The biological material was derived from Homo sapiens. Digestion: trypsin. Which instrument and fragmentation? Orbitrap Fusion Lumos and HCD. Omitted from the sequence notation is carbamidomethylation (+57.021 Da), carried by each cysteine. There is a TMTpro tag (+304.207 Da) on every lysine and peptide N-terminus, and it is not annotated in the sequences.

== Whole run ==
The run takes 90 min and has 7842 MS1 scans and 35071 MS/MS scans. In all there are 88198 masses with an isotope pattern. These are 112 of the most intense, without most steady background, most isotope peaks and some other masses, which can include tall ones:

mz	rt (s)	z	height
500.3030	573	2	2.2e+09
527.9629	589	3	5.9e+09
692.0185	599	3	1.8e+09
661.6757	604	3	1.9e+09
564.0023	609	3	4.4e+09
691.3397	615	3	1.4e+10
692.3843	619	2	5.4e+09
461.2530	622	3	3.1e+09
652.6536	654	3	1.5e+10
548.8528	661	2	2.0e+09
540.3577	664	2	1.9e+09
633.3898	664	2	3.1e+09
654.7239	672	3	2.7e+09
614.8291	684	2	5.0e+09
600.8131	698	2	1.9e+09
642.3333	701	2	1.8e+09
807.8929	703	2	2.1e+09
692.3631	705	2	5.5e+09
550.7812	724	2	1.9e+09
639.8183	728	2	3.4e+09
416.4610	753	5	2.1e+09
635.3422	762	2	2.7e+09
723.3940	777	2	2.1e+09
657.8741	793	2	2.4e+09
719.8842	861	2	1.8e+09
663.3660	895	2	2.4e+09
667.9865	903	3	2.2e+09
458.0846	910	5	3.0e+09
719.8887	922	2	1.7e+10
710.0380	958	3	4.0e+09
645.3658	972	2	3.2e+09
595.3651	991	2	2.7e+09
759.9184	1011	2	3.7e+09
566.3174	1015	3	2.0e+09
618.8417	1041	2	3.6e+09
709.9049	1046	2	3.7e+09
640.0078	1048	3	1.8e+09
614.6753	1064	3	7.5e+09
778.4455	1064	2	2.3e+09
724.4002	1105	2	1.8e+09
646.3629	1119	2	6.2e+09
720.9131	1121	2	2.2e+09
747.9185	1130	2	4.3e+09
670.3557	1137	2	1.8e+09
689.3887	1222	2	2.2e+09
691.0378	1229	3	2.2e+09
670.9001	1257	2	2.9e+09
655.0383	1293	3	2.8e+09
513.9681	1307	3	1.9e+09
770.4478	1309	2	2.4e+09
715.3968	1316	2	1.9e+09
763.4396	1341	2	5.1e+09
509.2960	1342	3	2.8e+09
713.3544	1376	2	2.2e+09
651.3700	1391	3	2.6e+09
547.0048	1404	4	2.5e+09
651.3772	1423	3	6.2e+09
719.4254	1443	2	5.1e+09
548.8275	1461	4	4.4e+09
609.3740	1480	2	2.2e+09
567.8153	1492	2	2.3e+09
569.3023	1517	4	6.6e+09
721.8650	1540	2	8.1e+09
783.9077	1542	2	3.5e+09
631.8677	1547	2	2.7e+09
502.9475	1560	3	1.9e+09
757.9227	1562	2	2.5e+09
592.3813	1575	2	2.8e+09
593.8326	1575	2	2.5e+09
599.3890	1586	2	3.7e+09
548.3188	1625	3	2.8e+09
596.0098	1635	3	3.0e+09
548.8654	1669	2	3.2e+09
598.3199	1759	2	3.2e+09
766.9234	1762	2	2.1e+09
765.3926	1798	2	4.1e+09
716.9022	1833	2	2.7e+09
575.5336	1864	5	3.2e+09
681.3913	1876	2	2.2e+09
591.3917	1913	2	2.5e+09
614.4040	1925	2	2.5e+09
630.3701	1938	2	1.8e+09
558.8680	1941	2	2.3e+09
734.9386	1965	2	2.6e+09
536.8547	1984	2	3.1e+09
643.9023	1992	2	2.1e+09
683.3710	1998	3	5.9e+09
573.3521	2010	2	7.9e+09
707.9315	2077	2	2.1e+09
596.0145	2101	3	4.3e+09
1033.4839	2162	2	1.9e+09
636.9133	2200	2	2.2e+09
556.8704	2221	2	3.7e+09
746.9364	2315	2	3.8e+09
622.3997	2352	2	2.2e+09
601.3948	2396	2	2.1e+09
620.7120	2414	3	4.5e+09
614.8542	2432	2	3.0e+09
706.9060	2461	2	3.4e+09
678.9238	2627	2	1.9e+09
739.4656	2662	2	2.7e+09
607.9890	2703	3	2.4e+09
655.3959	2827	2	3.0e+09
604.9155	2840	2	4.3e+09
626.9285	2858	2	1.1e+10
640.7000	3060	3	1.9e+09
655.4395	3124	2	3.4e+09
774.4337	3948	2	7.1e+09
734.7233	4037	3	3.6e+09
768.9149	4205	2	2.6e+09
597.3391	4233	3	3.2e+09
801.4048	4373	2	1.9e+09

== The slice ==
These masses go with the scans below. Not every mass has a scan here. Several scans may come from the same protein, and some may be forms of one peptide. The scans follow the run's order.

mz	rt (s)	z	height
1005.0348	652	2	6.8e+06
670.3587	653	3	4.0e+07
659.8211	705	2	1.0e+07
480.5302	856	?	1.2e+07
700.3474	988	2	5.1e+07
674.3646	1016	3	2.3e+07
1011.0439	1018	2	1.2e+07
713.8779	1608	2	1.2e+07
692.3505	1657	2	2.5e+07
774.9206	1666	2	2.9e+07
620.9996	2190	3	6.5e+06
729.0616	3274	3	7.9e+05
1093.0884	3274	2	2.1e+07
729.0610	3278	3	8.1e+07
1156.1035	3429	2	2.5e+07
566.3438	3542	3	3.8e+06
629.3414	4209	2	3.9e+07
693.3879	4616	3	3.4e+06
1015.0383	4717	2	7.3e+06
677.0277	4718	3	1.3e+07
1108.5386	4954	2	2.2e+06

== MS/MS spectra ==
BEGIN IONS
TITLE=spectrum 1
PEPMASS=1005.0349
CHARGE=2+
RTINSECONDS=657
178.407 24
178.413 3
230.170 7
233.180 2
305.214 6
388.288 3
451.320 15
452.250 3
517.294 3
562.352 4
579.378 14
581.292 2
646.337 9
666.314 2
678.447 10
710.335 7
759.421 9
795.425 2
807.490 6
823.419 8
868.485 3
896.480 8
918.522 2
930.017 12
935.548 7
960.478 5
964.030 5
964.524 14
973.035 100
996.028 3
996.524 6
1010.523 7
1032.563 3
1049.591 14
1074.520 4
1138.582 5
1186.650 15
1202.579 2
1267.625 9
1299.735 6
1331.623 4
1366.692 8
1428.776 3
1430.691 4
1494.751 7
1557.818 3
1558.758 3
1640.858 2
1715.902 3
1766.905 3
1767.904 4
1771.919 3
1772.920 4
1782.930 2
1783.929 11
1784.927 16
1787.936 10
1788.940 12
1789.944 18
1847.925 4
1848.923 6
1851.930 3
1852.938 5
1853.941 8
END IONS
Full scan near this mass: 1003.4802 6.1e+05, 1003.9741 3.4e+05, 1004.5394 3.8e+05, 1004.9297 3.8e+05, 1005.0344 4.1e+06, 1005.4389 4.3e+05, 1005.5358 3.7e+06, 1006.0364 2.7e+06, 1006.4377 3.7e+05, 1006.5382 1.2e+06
Potential peptides: {"M[+15.9949]EELHNQEVQK": "99%"}
Labelled peaks: 451.320 -> y1, 579.378 -> y2, 678.447 -> y3, 807.490 -> y4, 935.548 -> y5, 1049.591 -> y6, 1186.650 -> y7, 1299.735 -> y8, 1428.776 -> y9, 1557.818 -> y10, 452.250 -> b1, 581.292 -> b2, 710.335 -> b3, 823.419 -> b4, 960.478 -> b5, 1074.520 -> b6, 1202.579 -> b7, 1331.623 -> b8, 666.314 -> b8++, 1430.691 -> b9, 1558.758 -> b10, 562.352 -> y2-NH3, 918.522 -> y5-NH3, 1032.563 -> y6-NH3, 517.294 -> b2-CH4SO, 646.337 -> b3-CH4SO, 759.421 -> b4-CH4SO, 896.480 -> b5-CH4SO, 1010.523 -> b6-CH4SO, 1138.582 -> b7-CH4SO, 1267.625 -> b8-CH4SO, 1366.692 -> b9-CH4SO, 1494.751 -> b10-CH4SO, 795.425 -> a4, 973.035 -> prec-CH4SO++, 996.028 -> prec-H2O++, 996.524 -> prec-NH3++, 305.214 -> tag ion

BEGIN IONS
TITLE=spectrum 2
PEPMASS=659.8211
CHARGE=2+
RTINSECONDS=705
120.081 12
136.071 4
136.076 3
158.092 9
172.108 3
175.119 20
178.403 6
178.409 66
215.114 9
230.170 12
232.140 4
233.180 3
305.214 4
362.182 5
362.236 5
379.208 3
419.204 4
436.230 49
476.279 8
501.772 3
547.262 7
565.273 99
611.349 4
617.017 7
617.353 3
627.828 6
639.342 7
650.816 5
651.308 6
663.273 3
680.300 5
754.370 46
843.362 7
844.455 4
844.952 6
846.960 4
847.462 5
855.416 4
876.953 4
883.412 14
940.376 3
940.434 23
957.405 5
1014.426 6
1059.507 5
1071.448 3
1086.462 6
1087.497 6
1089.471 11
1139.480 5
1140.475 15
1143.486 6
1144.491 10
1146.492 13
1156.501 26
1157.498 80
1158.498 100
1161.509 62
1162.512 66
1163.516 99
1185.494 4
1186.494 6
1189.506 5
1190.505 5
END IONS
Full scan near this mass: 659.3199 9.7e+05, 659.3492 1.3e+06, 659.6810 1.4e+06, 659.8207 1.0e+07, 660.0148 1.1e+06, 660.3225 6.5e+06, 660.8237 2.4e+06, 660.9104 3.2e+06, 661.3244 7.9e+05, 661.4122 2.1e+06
Potential peptides: {"GNYDEGFGR": "99%"}
Labelled peaks: 175.119 -> y1, 232.140 -> y2, 379.208 -> y3, 436.230 -> y4, 565.273 -> y5, 680.300 -> y6, 843.362 -> y7, 957.405 -> y8, 362.236 -> b1, 476.279 -> b2, 639.342 -> b3, 754.370 -> b4, 883.412 -> b5, 940.434 -> b6, 1087.497 -> b7, 158.092 -> y1-NH3, 215.114 -> y2-NH3, 362.182 -> y3-NH3, 419.204 -> y4-NH3, 547.262 -> y5-H2O, 663.273 -> y6-NH3, 940.376 -> y8-NH3, 611.349 -> a3, 855.416 -> a5, 1059.507 -> a7, 650.816 -> prec-H2O++, 651.308 -> prec-NH3++, 120.081 -> immonium F, 136.076 -> immonium Y, 305.214 -> tag ion

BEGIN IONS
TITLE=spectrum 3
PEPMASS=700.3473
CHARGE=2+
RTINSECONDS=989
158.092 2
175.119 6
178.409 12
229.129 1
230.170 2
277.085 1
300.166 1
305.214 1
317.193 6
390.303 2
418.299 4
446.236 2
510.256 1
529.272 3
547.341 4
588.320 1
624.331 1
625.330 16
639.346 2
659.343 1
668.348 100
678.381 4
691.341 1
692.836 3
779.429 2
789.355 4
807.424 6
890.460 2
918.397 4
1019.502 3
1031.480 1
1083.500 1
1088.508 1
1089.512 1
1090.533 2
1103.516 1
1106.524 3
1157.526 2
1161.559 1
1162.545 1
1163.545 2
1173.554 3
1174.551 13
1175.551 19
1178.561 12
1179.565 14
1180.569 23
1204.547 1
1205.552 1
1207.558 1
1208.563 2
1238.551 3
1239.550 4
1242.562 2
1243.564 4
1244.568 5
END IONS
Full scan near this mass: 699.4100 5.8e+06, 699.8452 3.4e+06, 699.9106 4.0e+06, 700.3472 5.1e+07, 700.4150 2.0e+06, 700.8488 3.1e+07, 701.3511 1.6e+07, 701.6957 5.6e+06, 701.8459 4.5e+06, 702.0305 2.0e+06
Potential peptides: {"LEMEM[+15.9949]EAAR": "90%"}
Labelled peaks: 175.119 -> y1, 317.193 -> y3, 446.236 -> y4, 418.299 -> b1, 547.341 -> b2, 678.381 -> b3, 807.424 -> b4, 1083.500 -> b6, 158.092 -> y1-NH3, 229.129 -> y2-NH3, 300.166 -> y3-NH3, 529.272 -> y5-CH4SO, 789.355 -> y7-CH4SO, 918.397 -> y8-CH4SO, 890.460 -> b5-CH4SO, 1019.502 -> b6-CH4SO, 1090.533 -> b7-CH4SO, 1207.558 -> b8-H2O, 390.303 -> a1, 779.429 -> a4, 668.348 -> prec-CH4SO++, 691.341 -> prec-H2O++, 305.214 -> tag ion, 1208.563 -> b8-H2O iso1

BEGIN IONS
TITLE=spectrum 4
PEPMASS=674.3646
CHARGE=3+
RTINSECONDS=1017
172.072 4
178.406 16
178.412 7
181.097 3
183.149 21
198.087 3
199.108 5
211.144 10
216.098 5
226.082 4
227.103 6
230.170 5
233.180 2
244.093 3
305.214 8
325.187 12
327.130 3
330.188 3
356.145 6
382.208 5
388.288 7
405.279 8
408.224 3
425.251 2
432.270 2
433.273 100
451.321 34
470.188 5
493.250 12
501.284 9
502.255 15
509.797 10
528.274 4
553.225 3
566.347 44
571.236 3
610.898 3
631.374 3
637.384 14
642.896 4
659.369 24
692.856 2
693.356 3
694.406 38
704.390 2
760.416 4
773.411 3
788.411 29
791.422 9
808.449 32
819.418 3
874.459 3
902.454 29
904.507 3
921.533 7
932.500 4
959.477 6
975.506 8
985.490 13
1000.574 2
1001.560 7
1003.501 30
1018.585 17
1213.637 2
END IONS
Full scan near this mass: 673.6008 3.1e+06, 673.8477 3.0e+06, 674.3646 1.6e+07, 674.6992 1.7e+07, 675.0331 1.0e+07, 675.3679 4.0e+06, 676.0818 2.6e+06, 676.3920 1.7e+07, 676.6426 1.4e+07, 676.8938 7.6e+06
Potential peptides: {"QPEENTPLNGADK": "99%"}
Labelled peaks: 451.321 -> y1, 566.347 -> y2, 637.384 -> y3, 694.406 -> y4, 808.449 -> y5, 921.533 -> y6, 1018.585 -> y7, 509.797 -> y7++, 433.273 -> b1, 659.369 -> b3, 788.411 -> b4, 902.454 -> b5, 1003.501 -> b6, 1213.637 -> b8, 791.422 -> y5-NH3, 904.507 -> y6-NH3, 1000.574 -> y7-H2O, 1001.560 -> y7-NH3, 501.284 -> y7-NH3++, 985.490 -> b6-H2O, 405.279 -> a1, 631.374 -> a3, 760.416 -> a4, 874.459 -> a5, 975.506 -> a6, 172.072 -> NG internal, 181.097 -> TP-H2O internal, 183.149 -> PL-CO internal, 198.087 -> NT-H2O internal, 199.108 -> TP internal, 211.144 -> PL internal, 216.098 -> NT internal, 226.082 -> EN-H2O internal, 227.103 -> PE internal, 244.093 -> EN internal, 325.187 -> PLN internal, 356.145 -> PEE internal, 382.208 -> PLNG internal, 470.188 -> PEEN internal, 571.236 -> PEENT internal, 305.214 -> tag ion

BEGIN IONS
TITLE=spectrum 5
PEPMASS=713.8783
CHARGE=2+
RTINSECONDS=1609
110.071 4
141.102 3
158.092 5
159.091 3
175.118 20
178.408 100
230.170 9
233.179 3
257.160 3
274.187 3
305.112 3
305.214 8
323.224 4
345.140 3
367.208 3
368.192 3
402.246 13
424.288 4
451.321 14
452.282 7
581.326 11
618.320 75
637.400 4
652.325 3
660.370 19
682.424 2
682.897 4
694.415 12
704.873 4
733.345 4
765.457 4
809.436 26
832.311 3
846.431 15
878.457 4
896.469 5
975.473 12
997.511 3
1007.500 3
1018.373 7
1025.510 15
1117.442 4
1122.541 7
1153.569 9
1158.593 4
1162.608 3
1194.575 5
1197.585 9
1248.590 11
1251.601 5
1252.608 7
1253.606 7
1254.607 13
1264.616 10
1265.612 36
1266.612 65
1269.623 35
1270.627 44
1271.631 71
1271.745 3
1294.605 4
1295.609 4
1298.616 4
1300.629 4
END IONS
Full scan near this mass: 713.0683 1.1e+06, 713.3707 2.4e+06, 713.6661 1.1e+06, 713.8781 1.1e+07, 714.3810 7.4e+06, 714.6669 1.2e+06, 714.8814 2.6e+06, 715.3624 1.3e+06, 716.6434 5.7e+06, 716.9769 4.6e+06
Potential peptides: {"FELDSEQVR": "99%"}
Labelled peaks: 175.118 -> y1, 274.187 -> y2, 402.246 -> y3, 618.320 -> y5, 733.345 -> y6, 846.431 -> y7, 975.473 -> y8, 452.282 -> b1, 581.326 -> b2, 694.415 -> b3, 809.436 -> b4, 896.469 -> b5, 1025.510 -> b6, 1153.569 -> b7, 158.092 -> y1-NH3, 257.160 -> y2-NH3, 878.457 -> b5-H2O, 1007.500 -> b6-H2O, 424.288 -> a1, 997.511 -> a6, 704.873 -> prec-H2O++, 345.140 -> SEQ internal, 305.214 -> tag ion

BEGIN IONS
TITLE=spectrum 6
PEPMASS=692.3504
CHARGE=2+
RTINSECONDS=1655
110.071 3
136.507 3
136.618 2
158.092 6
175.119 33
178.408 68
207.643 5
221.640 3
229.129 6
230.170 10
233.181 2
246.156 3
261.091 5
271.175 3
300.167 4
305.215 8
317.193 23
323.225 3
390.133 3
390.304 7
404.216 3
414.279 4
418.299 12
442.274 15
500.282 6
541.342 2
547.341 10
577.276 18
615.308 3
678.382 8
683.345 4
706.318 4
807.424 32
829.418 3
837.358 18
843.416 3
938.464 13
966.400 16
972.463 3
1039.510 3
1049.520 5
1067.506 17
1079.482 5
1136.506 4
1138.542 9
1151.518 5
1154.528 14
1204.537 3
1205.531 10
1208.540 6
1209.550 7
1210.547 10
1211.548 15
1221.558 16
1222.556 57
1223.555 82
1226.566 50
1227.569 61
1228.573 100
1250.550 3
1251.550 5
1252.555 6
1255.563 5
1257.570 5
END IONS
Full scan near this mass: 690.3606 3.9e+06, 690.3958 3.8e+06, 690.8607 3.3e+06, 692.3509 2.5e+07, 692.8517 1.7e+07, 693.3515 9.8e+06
Against scan 3, the neutral mass is about 15.99 Da lighter. The peaks in common include scan 3's b1, b2, b3, b4, y1 and y3. Moved by the same mass: that scan's b6 to 1067.506.
Potential peptides: {"LEMEMEAAR": "99%"}
Labelled peaks: 175.119 -> y1, 246.156 -> y2, 317.193 -> y3, 577.276 -> y5, 706.318 -> y6, 837.358 -> y7, 966.400 -> y8, 418.299 -> b1, 547.341 -> b2, 678.382 -> b3, 807.424 -> b4, 938.464 -> b5, 1067.506 -> b6, 1138.542 -> b7, 158.092 -> y1-NH3, 229.129 -> y2-NH3, 300.167 -> y3-NH3, 390.304 -> a1, 1039.510 -> a6, 683.345 -> prec-H2O++, 390.133 -> EME internal, 305.215 -> tag ion

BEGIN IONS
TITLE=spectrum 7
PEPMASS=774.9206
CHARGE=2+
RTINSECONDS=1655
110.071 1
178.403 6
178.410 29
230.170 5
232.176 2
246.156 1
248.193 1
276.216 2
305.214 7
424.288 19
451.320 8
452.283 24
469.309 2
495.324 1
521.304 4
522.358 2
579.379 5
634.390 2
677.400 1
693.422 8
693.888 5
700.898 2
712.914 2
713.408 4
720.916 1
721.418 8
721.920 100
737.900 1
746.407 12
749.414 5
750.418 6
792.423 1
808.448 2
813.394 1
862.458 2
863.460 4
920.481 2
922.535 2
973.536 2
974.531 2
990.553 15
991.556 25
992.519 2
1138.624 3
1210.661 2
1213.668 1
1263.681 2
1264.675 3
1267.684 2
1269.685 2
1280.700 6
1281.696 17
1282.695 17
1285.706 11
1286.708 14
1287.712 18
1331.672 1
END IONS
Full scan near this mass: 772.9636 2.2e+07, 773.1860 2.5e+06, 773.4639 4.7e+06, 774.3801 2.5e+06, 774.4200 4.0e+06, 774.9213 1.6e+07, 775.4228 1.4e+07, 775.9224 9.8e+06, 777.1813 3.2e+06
Potential peptides: {"YCLDNGAK": "90%"}
Labelled peaks: 451.320 -> y1, 522.358 -> y2, 579.379 -> y3, 693.422 -> y4, 808.448 -> y5, 305.214 -> tag ion

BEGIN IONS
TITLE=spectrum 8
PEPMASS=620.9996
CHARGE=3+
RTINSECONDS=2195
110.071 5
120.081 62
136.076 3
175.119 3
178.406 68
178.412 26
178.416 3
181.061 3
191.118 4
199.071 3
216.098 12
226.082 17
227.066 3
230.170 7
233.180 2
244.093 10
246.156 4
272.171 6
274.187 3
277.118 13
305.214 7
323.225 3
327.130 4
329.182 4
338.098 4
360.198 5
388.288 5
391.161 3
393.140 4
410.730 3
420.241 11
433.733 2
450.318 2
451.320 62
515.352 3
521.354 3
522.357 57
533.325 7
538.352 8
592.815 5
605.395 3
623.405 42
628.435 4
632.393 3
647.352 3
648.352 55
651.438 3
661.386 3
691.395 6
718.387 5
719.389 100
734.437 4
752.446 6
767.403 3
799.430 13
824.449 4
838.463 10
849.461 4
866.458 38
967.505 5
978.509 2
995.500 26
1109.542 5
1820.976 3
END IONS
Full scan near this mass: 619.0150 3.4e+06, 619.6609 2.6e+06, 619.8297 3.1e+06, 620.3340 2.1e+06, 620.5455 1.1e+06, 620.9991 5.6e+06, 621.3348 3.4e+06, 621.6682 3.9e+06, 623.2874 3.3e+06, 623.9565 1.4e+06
Potential peptides: {"DLDAFENETAK": "99%"}
Labelled peaks: 451.320 -> y1, 522.357 -> y2, 623.405 -> y3, 752.446 -> y4, 420.241 -> b1, 533.325 -> b2, 648.352 -> b3, 719.389 -> b4, 866.458 -> b5, 995.500 -> b6, 1109.542 -> b7, 605.395 -> y3-H2O, 734.437 -> y4-H2O, 849.461 -> y5-NH3, 978.509 -> y6-NH3, 691.395 -> a4, 838.463 -> a5, 967.505 -> a6, 216.098 -> EN-CO internal, 226.082 -> EN-H2O internal, 244.093 -> EN internal, 277.118 -> FE internal, 391.161 -> FEN internal, 120.081 -> immonium F, 305.214 -> tag ion

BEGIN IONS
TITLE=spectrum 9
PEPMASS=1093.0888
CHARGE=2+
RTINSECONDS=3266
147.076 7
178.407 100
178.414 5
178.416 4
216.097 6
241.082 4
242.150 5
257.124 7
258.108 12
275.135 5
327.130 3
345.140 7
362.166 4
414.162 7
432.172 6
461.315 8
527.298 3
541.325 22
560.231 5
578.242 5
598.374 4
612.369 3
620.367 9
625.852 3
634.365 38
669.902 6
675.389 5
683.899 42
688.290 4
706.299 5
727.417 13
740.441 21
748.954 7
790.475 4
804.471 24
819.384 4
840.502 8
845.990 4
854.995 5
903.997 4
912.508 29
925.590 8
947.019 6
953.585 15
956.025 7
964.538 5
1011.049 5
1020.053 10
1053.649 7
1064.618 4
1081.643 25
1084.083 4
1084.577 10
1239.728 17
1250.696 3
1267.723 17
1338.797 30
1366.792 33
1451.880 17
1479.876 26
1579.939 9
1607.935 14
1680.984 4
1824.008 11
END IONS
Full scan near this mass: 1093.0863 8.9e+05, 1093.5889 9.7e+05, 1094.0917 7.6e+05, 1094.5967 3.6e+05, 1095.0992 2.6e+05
Potential peptides: {"RHEILQWVLQTDSQQ": "99%"}
Labelled peaks: 147.076 -> y1, 275.135 -> y2, 362.166 -> y3, 578.242 -> y5, 706.299 -> y6, 819.384 -> y7, 461.315 -> b1, 598.374 -> b2, 727.417 -> b3, 840.502 -> b4, 953.585 -> b5, 1081.643 -> b6, 1267.723 -> b7, 634.365 -> b7++, 1366.792 -> b8, 683.899 -> b8++, 1479.876 -> b9, 740.441 -> b9++, 1607.935 -> b10, 804.471 -> b10++, 854.995 -> b11++, 1824.008 -> b12, 912.508 -> b12++, 956.025 -> b13++, 1020.053 -> b14++, 257.124 -> y2-H2O, 258.108 -> y2-NH3, 345.140 -> y3-NH3, 560.231 -> y5-H2O, 688.290 -> y6-H2O, 1064.618 -> b6-NH3, 1250.696 -> b7-NH3, 625.852 -> b7-NH3++, 675.389 -> b8-NH3++, 845.990 -> b11-H2O++, 903.997 -> b12-NH3++, 947.019 -> b13-H2O++, 1011.049 -> b14-H2O++, 925.590 -> a5, 1053.649 -> a6, 1239.728 -> a7, 1338.797 -> a8, 1451.880 -> a9, 1579.939 -> a10, 1084.083 -> prec-H2O++, 1084.577 -> prec-NH3++, 216.097 -> SQ internal, 242.150 -> LQ internal, 432.172 -> QTDS internal, 527.298 -> LQWV internal

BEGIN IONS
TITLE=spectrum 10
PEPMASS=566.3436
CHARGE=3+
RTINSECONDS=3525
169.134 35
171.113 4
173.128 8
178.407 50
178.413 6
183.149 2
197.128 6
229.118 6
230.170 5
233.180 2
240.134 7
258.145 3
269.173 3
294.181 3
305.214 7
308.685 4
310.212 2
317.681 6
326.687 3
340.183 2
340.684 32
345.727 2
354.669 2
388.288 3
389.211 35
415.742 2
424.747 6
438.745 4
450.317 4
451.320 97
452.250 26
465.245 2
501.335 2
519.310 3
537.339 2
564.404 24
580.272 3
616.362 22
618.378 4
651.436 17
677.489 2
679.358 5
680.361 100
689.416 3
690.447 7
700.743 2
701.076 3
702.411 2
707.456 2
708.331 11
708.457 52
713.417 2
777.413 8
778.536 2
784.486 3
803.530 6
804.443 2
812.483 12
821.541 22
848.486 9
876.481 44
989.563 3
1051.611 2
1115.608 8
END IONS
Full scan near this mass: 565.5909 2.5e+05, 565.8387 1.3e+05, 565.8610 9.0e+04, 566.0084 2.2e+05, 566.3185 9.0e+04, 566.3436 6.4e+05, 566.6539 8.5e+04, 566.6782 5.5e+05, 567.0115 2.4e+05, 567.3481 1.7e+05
Potential peptides: {"DRSNVLSGIK": "50%"}
Labelled peaks: 451.320 -> y1, 564.404 -> y2, 708.457 -> y4, 821.541 -> y5, 777.413 -> b4, 389.211 -> b4++, 876.481 -> b5, 438.745 -> b5++, 989.563 -> b6, 690.447 -> y4-H2O, 345.727 -> y4-H2O++, 803.530 -> y5-H2O, 1115.608 -> b8-H2O, 848.486 -> a5, 171.113 -> GI internal, 240.134 -> LSG-H2O internal, 258.145 -> LSG internal, 305.214 -> tag ion

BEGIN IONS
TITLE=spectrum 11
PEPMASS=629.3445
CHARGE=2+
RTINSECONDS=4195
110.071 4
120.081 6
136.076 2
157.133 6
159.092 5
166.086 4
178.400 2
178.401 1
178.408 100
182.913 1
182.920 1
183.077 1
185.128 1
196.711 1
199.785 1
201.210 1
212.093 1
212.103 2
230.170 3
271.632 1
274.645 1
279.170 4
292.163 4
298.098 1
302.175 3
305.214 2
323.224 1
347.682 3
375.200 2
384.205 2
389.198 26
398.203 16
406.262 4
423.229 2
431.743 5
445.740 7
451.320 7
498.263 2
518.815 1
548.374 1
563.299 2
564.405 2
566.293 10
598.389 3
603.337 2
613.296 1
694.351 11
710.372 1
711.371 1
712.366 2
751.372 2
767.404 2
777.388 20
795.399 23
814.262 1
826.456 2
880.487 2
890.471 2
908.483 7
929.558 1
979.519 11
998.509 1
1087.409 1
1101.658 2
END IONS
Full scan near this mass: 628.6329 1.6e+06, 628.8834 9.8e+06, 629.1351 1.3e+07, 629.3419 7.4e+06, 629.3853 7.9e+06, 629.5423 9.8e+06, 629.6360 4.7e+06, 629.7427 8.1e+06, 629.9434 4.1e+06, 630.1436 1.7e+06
Potential peptides: {"TCQTIALF": "99%"}
Labelled peaks: 166.086 -> y1, 279.170 -> y2, 406.262 -> b1, 566.293 -> b2, 694.351 -> b3, 795.399 -> b4, 908.483 -> b5, 979.519 -> b6, 777.388 -> b4-H2O, 890.471 -> b5-H2O, 767.404 -> a4, 880.487 -> a5, 120.081 -> immonium F, 305.214 -> tag ion

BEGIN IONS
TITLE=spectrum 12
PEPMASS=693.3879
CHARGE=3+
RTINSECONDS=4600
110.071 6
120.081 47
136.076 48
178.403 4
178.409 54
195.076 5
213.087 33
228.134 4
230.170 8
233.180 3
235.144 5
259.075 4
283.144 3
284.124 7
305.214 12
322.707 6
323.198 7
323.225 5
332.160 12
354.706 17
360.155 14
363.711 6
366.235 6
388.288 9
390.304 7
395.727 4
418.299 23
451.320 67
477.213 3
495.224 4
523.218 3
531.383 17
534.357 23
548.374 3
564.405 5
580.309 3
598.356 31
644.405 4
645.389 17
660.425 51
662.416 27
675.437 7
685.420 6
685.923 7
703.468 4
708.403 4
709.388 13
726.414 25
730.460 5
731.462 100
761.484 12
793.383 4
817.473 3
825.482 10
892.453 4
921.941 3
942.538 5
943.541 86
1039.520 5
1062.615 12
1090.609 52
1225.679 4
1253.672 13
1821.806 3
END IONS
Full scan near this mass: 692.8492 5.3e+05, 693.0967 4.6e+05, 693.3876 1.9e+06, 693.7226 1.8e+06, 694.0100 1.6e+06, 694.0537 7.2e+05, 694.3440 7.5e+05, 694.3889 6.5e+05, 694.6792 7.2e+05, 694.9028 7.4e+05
Potential peptides: {"ILEAPDFYVQM[+15.9949]K": "99%"}
Labelled peaks: 451.320 -> y1, 598.356 -> y2, 726.414 -> y3, 363.711 -> y3++, 825.482 -> y4, 418.299 -> b1, 531.383 -> b2, 660.425 -> b3, 731.462 -> b4, 943.541 -> b6, 1090.609 -> b7, 1253.672 -> b8, 534.357 -> y2-CH4SO, 662.416 -> y3-CH4SO, 708.403 -> y3-H2O, 709.388 -> y3-NH3, 761.484 -> y4-CH4SO, 390.304 -> a1, 703.468 -> a4, 1062.615 -> a7, 1225.679 -> a8, 213.087 -> PD internal, 228.134 -> VQ internal, 284.124 -> APD internal, 360.155 -> PDF internal, 523.218 -> PDFY internal, 120.081 -> immonium F, 136.076 -> immonium Y, 305.214 -> tag ion

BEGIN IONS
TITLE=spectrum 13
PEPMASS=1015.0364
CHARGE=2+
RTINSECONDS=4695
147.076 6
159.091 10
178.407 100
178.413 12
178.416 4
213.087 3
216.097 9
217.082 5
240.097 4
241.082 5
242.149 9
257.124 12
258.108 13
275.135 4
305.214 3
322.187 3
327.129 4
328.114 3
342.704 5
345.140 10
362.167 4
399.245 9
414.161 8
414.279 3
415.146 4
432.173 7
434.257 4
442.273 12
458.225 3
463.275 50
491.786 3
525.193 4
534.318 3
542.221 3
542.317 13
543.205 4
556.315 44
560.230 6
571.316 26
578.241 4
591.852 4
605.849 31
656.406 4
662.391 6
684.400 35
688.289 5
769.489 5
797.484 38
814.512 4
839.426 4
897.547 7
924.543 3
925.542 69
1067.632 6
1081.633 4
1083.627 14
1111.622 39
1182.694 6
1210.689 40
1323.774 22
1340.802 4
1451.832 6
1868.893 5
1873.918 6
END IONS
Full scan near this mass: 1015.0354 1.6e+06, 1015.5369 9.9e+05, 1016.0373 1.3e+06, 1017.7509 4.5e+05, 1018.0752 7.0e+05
Against scan 9, this peptide measures about 156.10 Da lighter. Recurring here: scan 9's y1, y2, y3 and y5. Moved by the same mass: scan 9's b2 to 442.273 (b1 here), b3 to 571.316 (b2 here), b4 to 684.400 (b3 here), b5 to 797.484 (b4 here), b6 to 925.542 (b5 here).
Potential peptides: {"HEILQWVLQTDSQQ": "99%"}
Labelled peaks: 147.076 -> y1, 275.135 -> y2, 362.167 -> y3, 578.241 -> y5, 442.273 -> b1, 571.316 -> b2, 684.400 -> b3, 797.484 -> b4, 925.542 -> b5, 1111.622 -> b6, 1210.689 -> b7, 605.849 -> b7++, 1323.774 -> b8, 662.391 -> b8++, 1451.832 -> b9, 257.124 -> y2-H2O, 258.108 -> y2-NH3, 345.140 -> y3-NH3, 560.230 -> y5-H2O, 688.289 -> y6-H2O, 414.279 -> a1, 656.406 -> a3, 769.489 -> a4, 897.547 -> a5, 1083.627 -> a6, 1182.694 -> a7, 216.097 -> SQ internal, 217.082 -> TD internal, 242.149 -> LQ internal, 432.173 -> QTDS internal, 458.225 -> LQTD internal, 159.091 -> immonium W, 305.214 -> tag ion

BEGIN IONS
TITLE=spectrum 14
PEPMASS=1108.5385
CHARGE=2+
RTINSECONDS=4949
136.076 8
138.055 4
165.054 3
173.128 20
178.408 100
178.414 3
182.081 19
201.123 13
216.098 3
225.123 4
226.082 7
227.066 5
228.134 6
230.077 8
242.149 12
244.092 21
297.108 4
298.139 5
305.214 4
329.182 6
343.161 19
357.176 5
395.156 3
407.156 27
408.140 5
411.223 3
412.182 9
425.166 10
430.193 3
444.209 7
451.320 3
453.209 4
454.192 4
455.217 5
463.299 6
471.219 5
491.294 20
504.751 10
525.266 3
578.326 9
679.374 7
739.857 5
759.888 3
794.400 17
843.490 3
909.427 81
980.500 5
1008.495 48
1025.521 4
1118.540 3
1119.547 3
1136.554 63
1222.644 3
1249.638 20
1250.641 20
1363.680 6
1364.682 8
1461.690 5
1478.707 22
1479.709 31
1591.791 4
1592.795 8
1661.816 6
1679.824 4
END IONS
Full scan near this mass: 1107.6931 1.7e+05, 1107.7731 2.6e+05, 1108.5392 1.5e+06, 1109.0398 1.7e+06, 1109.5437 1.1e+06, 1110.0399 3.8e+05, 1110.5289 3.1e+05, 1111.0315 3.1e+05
Potential peptides: {"WSTDDVQINDISLQDY": "99%"}
Labelled peaks: 182.081 -> y1, 297.108 -> y2, 425.166 -> y3, 491.294 -> b1, 578.326 -> b2, 679.374 -> b3, 794.400 -> b4, 909.427 -> b5, 1008.495 -> b6, 1136.554 -> b7, 1249.638 -> b8, 1363.680 -> b9, 1478.707 -> b10, 1591.791 -> b11, 407.156 -> y3-H2O, 408.140 -> y3-NH3, 1118.540 -> b7-H2O, 1461.690 -> b10-NH3, 463.299 -> a1, 980.500 -> a6, 173.128 -> IS-CO internal, 201.123 -> IS internal, 216.098 -> QD-CO internal, 228.134 -> VQ internal, 230.077 -> ND internal, 242.149 -> QI internal, 244.092 -> QD internal, 329.182 -> SLQ internal, 343.161 -> DVQ internal, 357.176 -> LQD internal, 430.193 -> NDIS internal, 444.209 -> SLQD internal, 471.219 -> QIND internal, 136.076 -> immonium Y, 305.214 -> tag ion, 1119.547 -> b7-H2O iso1, 1250.641 -> b8 iso1, 1364.682 -> b9 iso1, 1479.709 -> b10 iso1

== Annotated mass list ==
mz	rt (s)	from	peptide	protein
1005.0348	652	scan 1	M[+15.9949]EELHNQEVQK	NONO
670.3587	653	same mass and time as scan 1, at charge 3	M[+15.9949]EELHNQEVQK	NONO
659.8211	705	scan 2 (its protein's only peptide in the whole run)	GNYDEGFGR	LIMD2 (rests on one peptide)
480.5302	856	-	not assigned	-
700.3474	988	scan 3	LEMEM[+15.9949]EAAR	NONO
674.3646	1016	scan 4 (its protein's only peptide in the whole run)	QPEENTPLNGADK	TTMP (rests on one peptide)
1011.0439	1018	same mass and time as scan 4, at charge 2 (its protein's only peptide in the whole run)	QPEENTPLNGADK	TTMP (rests on one peptide)
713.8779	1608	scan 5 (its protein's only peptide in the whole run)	FELDSEQVR	NAA35 (rests on one peptide)
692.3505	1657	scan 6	LEMEMEAAR	NONO
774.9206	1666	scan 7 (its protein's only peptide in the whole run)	YCLDNGAK	PGK2 (rests on one peptide)
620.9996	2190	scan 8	DLDAFENETAK	CHD1L
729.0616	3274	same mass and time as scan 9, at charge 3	RHEILQWVLQTDSQQ	LRRC59
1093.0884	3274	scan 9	RHEILQWVLQTDSQQ	LRRC59
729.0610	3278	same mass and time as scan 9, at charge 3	RHEILQWVLQTDSQQ	LRRC59
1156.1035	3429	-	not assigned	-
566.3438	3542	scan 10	DRSNVLSGIK (uncertain)	CHD1L, if the peptide is right
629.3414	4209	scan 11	TCQTIALF	CHD1L
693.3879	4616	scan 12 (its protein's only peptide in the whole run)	ILEAPDFYVQM[+15.9949]K	ANKRD13A (rests on one peptide)
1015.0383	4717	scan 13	HEILQWVLQTDSQQ	LRRC59
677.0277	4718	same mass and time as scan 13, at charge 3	HEILQWVLQTDSQQ	LRRC59
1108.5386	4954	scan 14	WSTDDVQINDISLQDY	RPS5

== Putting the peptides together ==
- Scans 1, 3 and 6: 2 peptides of Non-POU domain-containing octamer-binding protein (NONO, Q15233). These scans cover residues 296-304 and 326-336 of its 471 residues.
- Scans 8 and 11: 2 peptides of Chromodomain-helicase-DNA-binding protein 1-like (CHD1L, Q86WJ1). These scans cover residues 78-85 and 297-307 of its 897 residues. Scan 10 may belong here too.
- Scans 9 and 13: 2 peptides of Leucine-rich repeat-containing protein 59 (LRRC59, Q96AG4). These scans cover residues 293-307 of its 307 residues.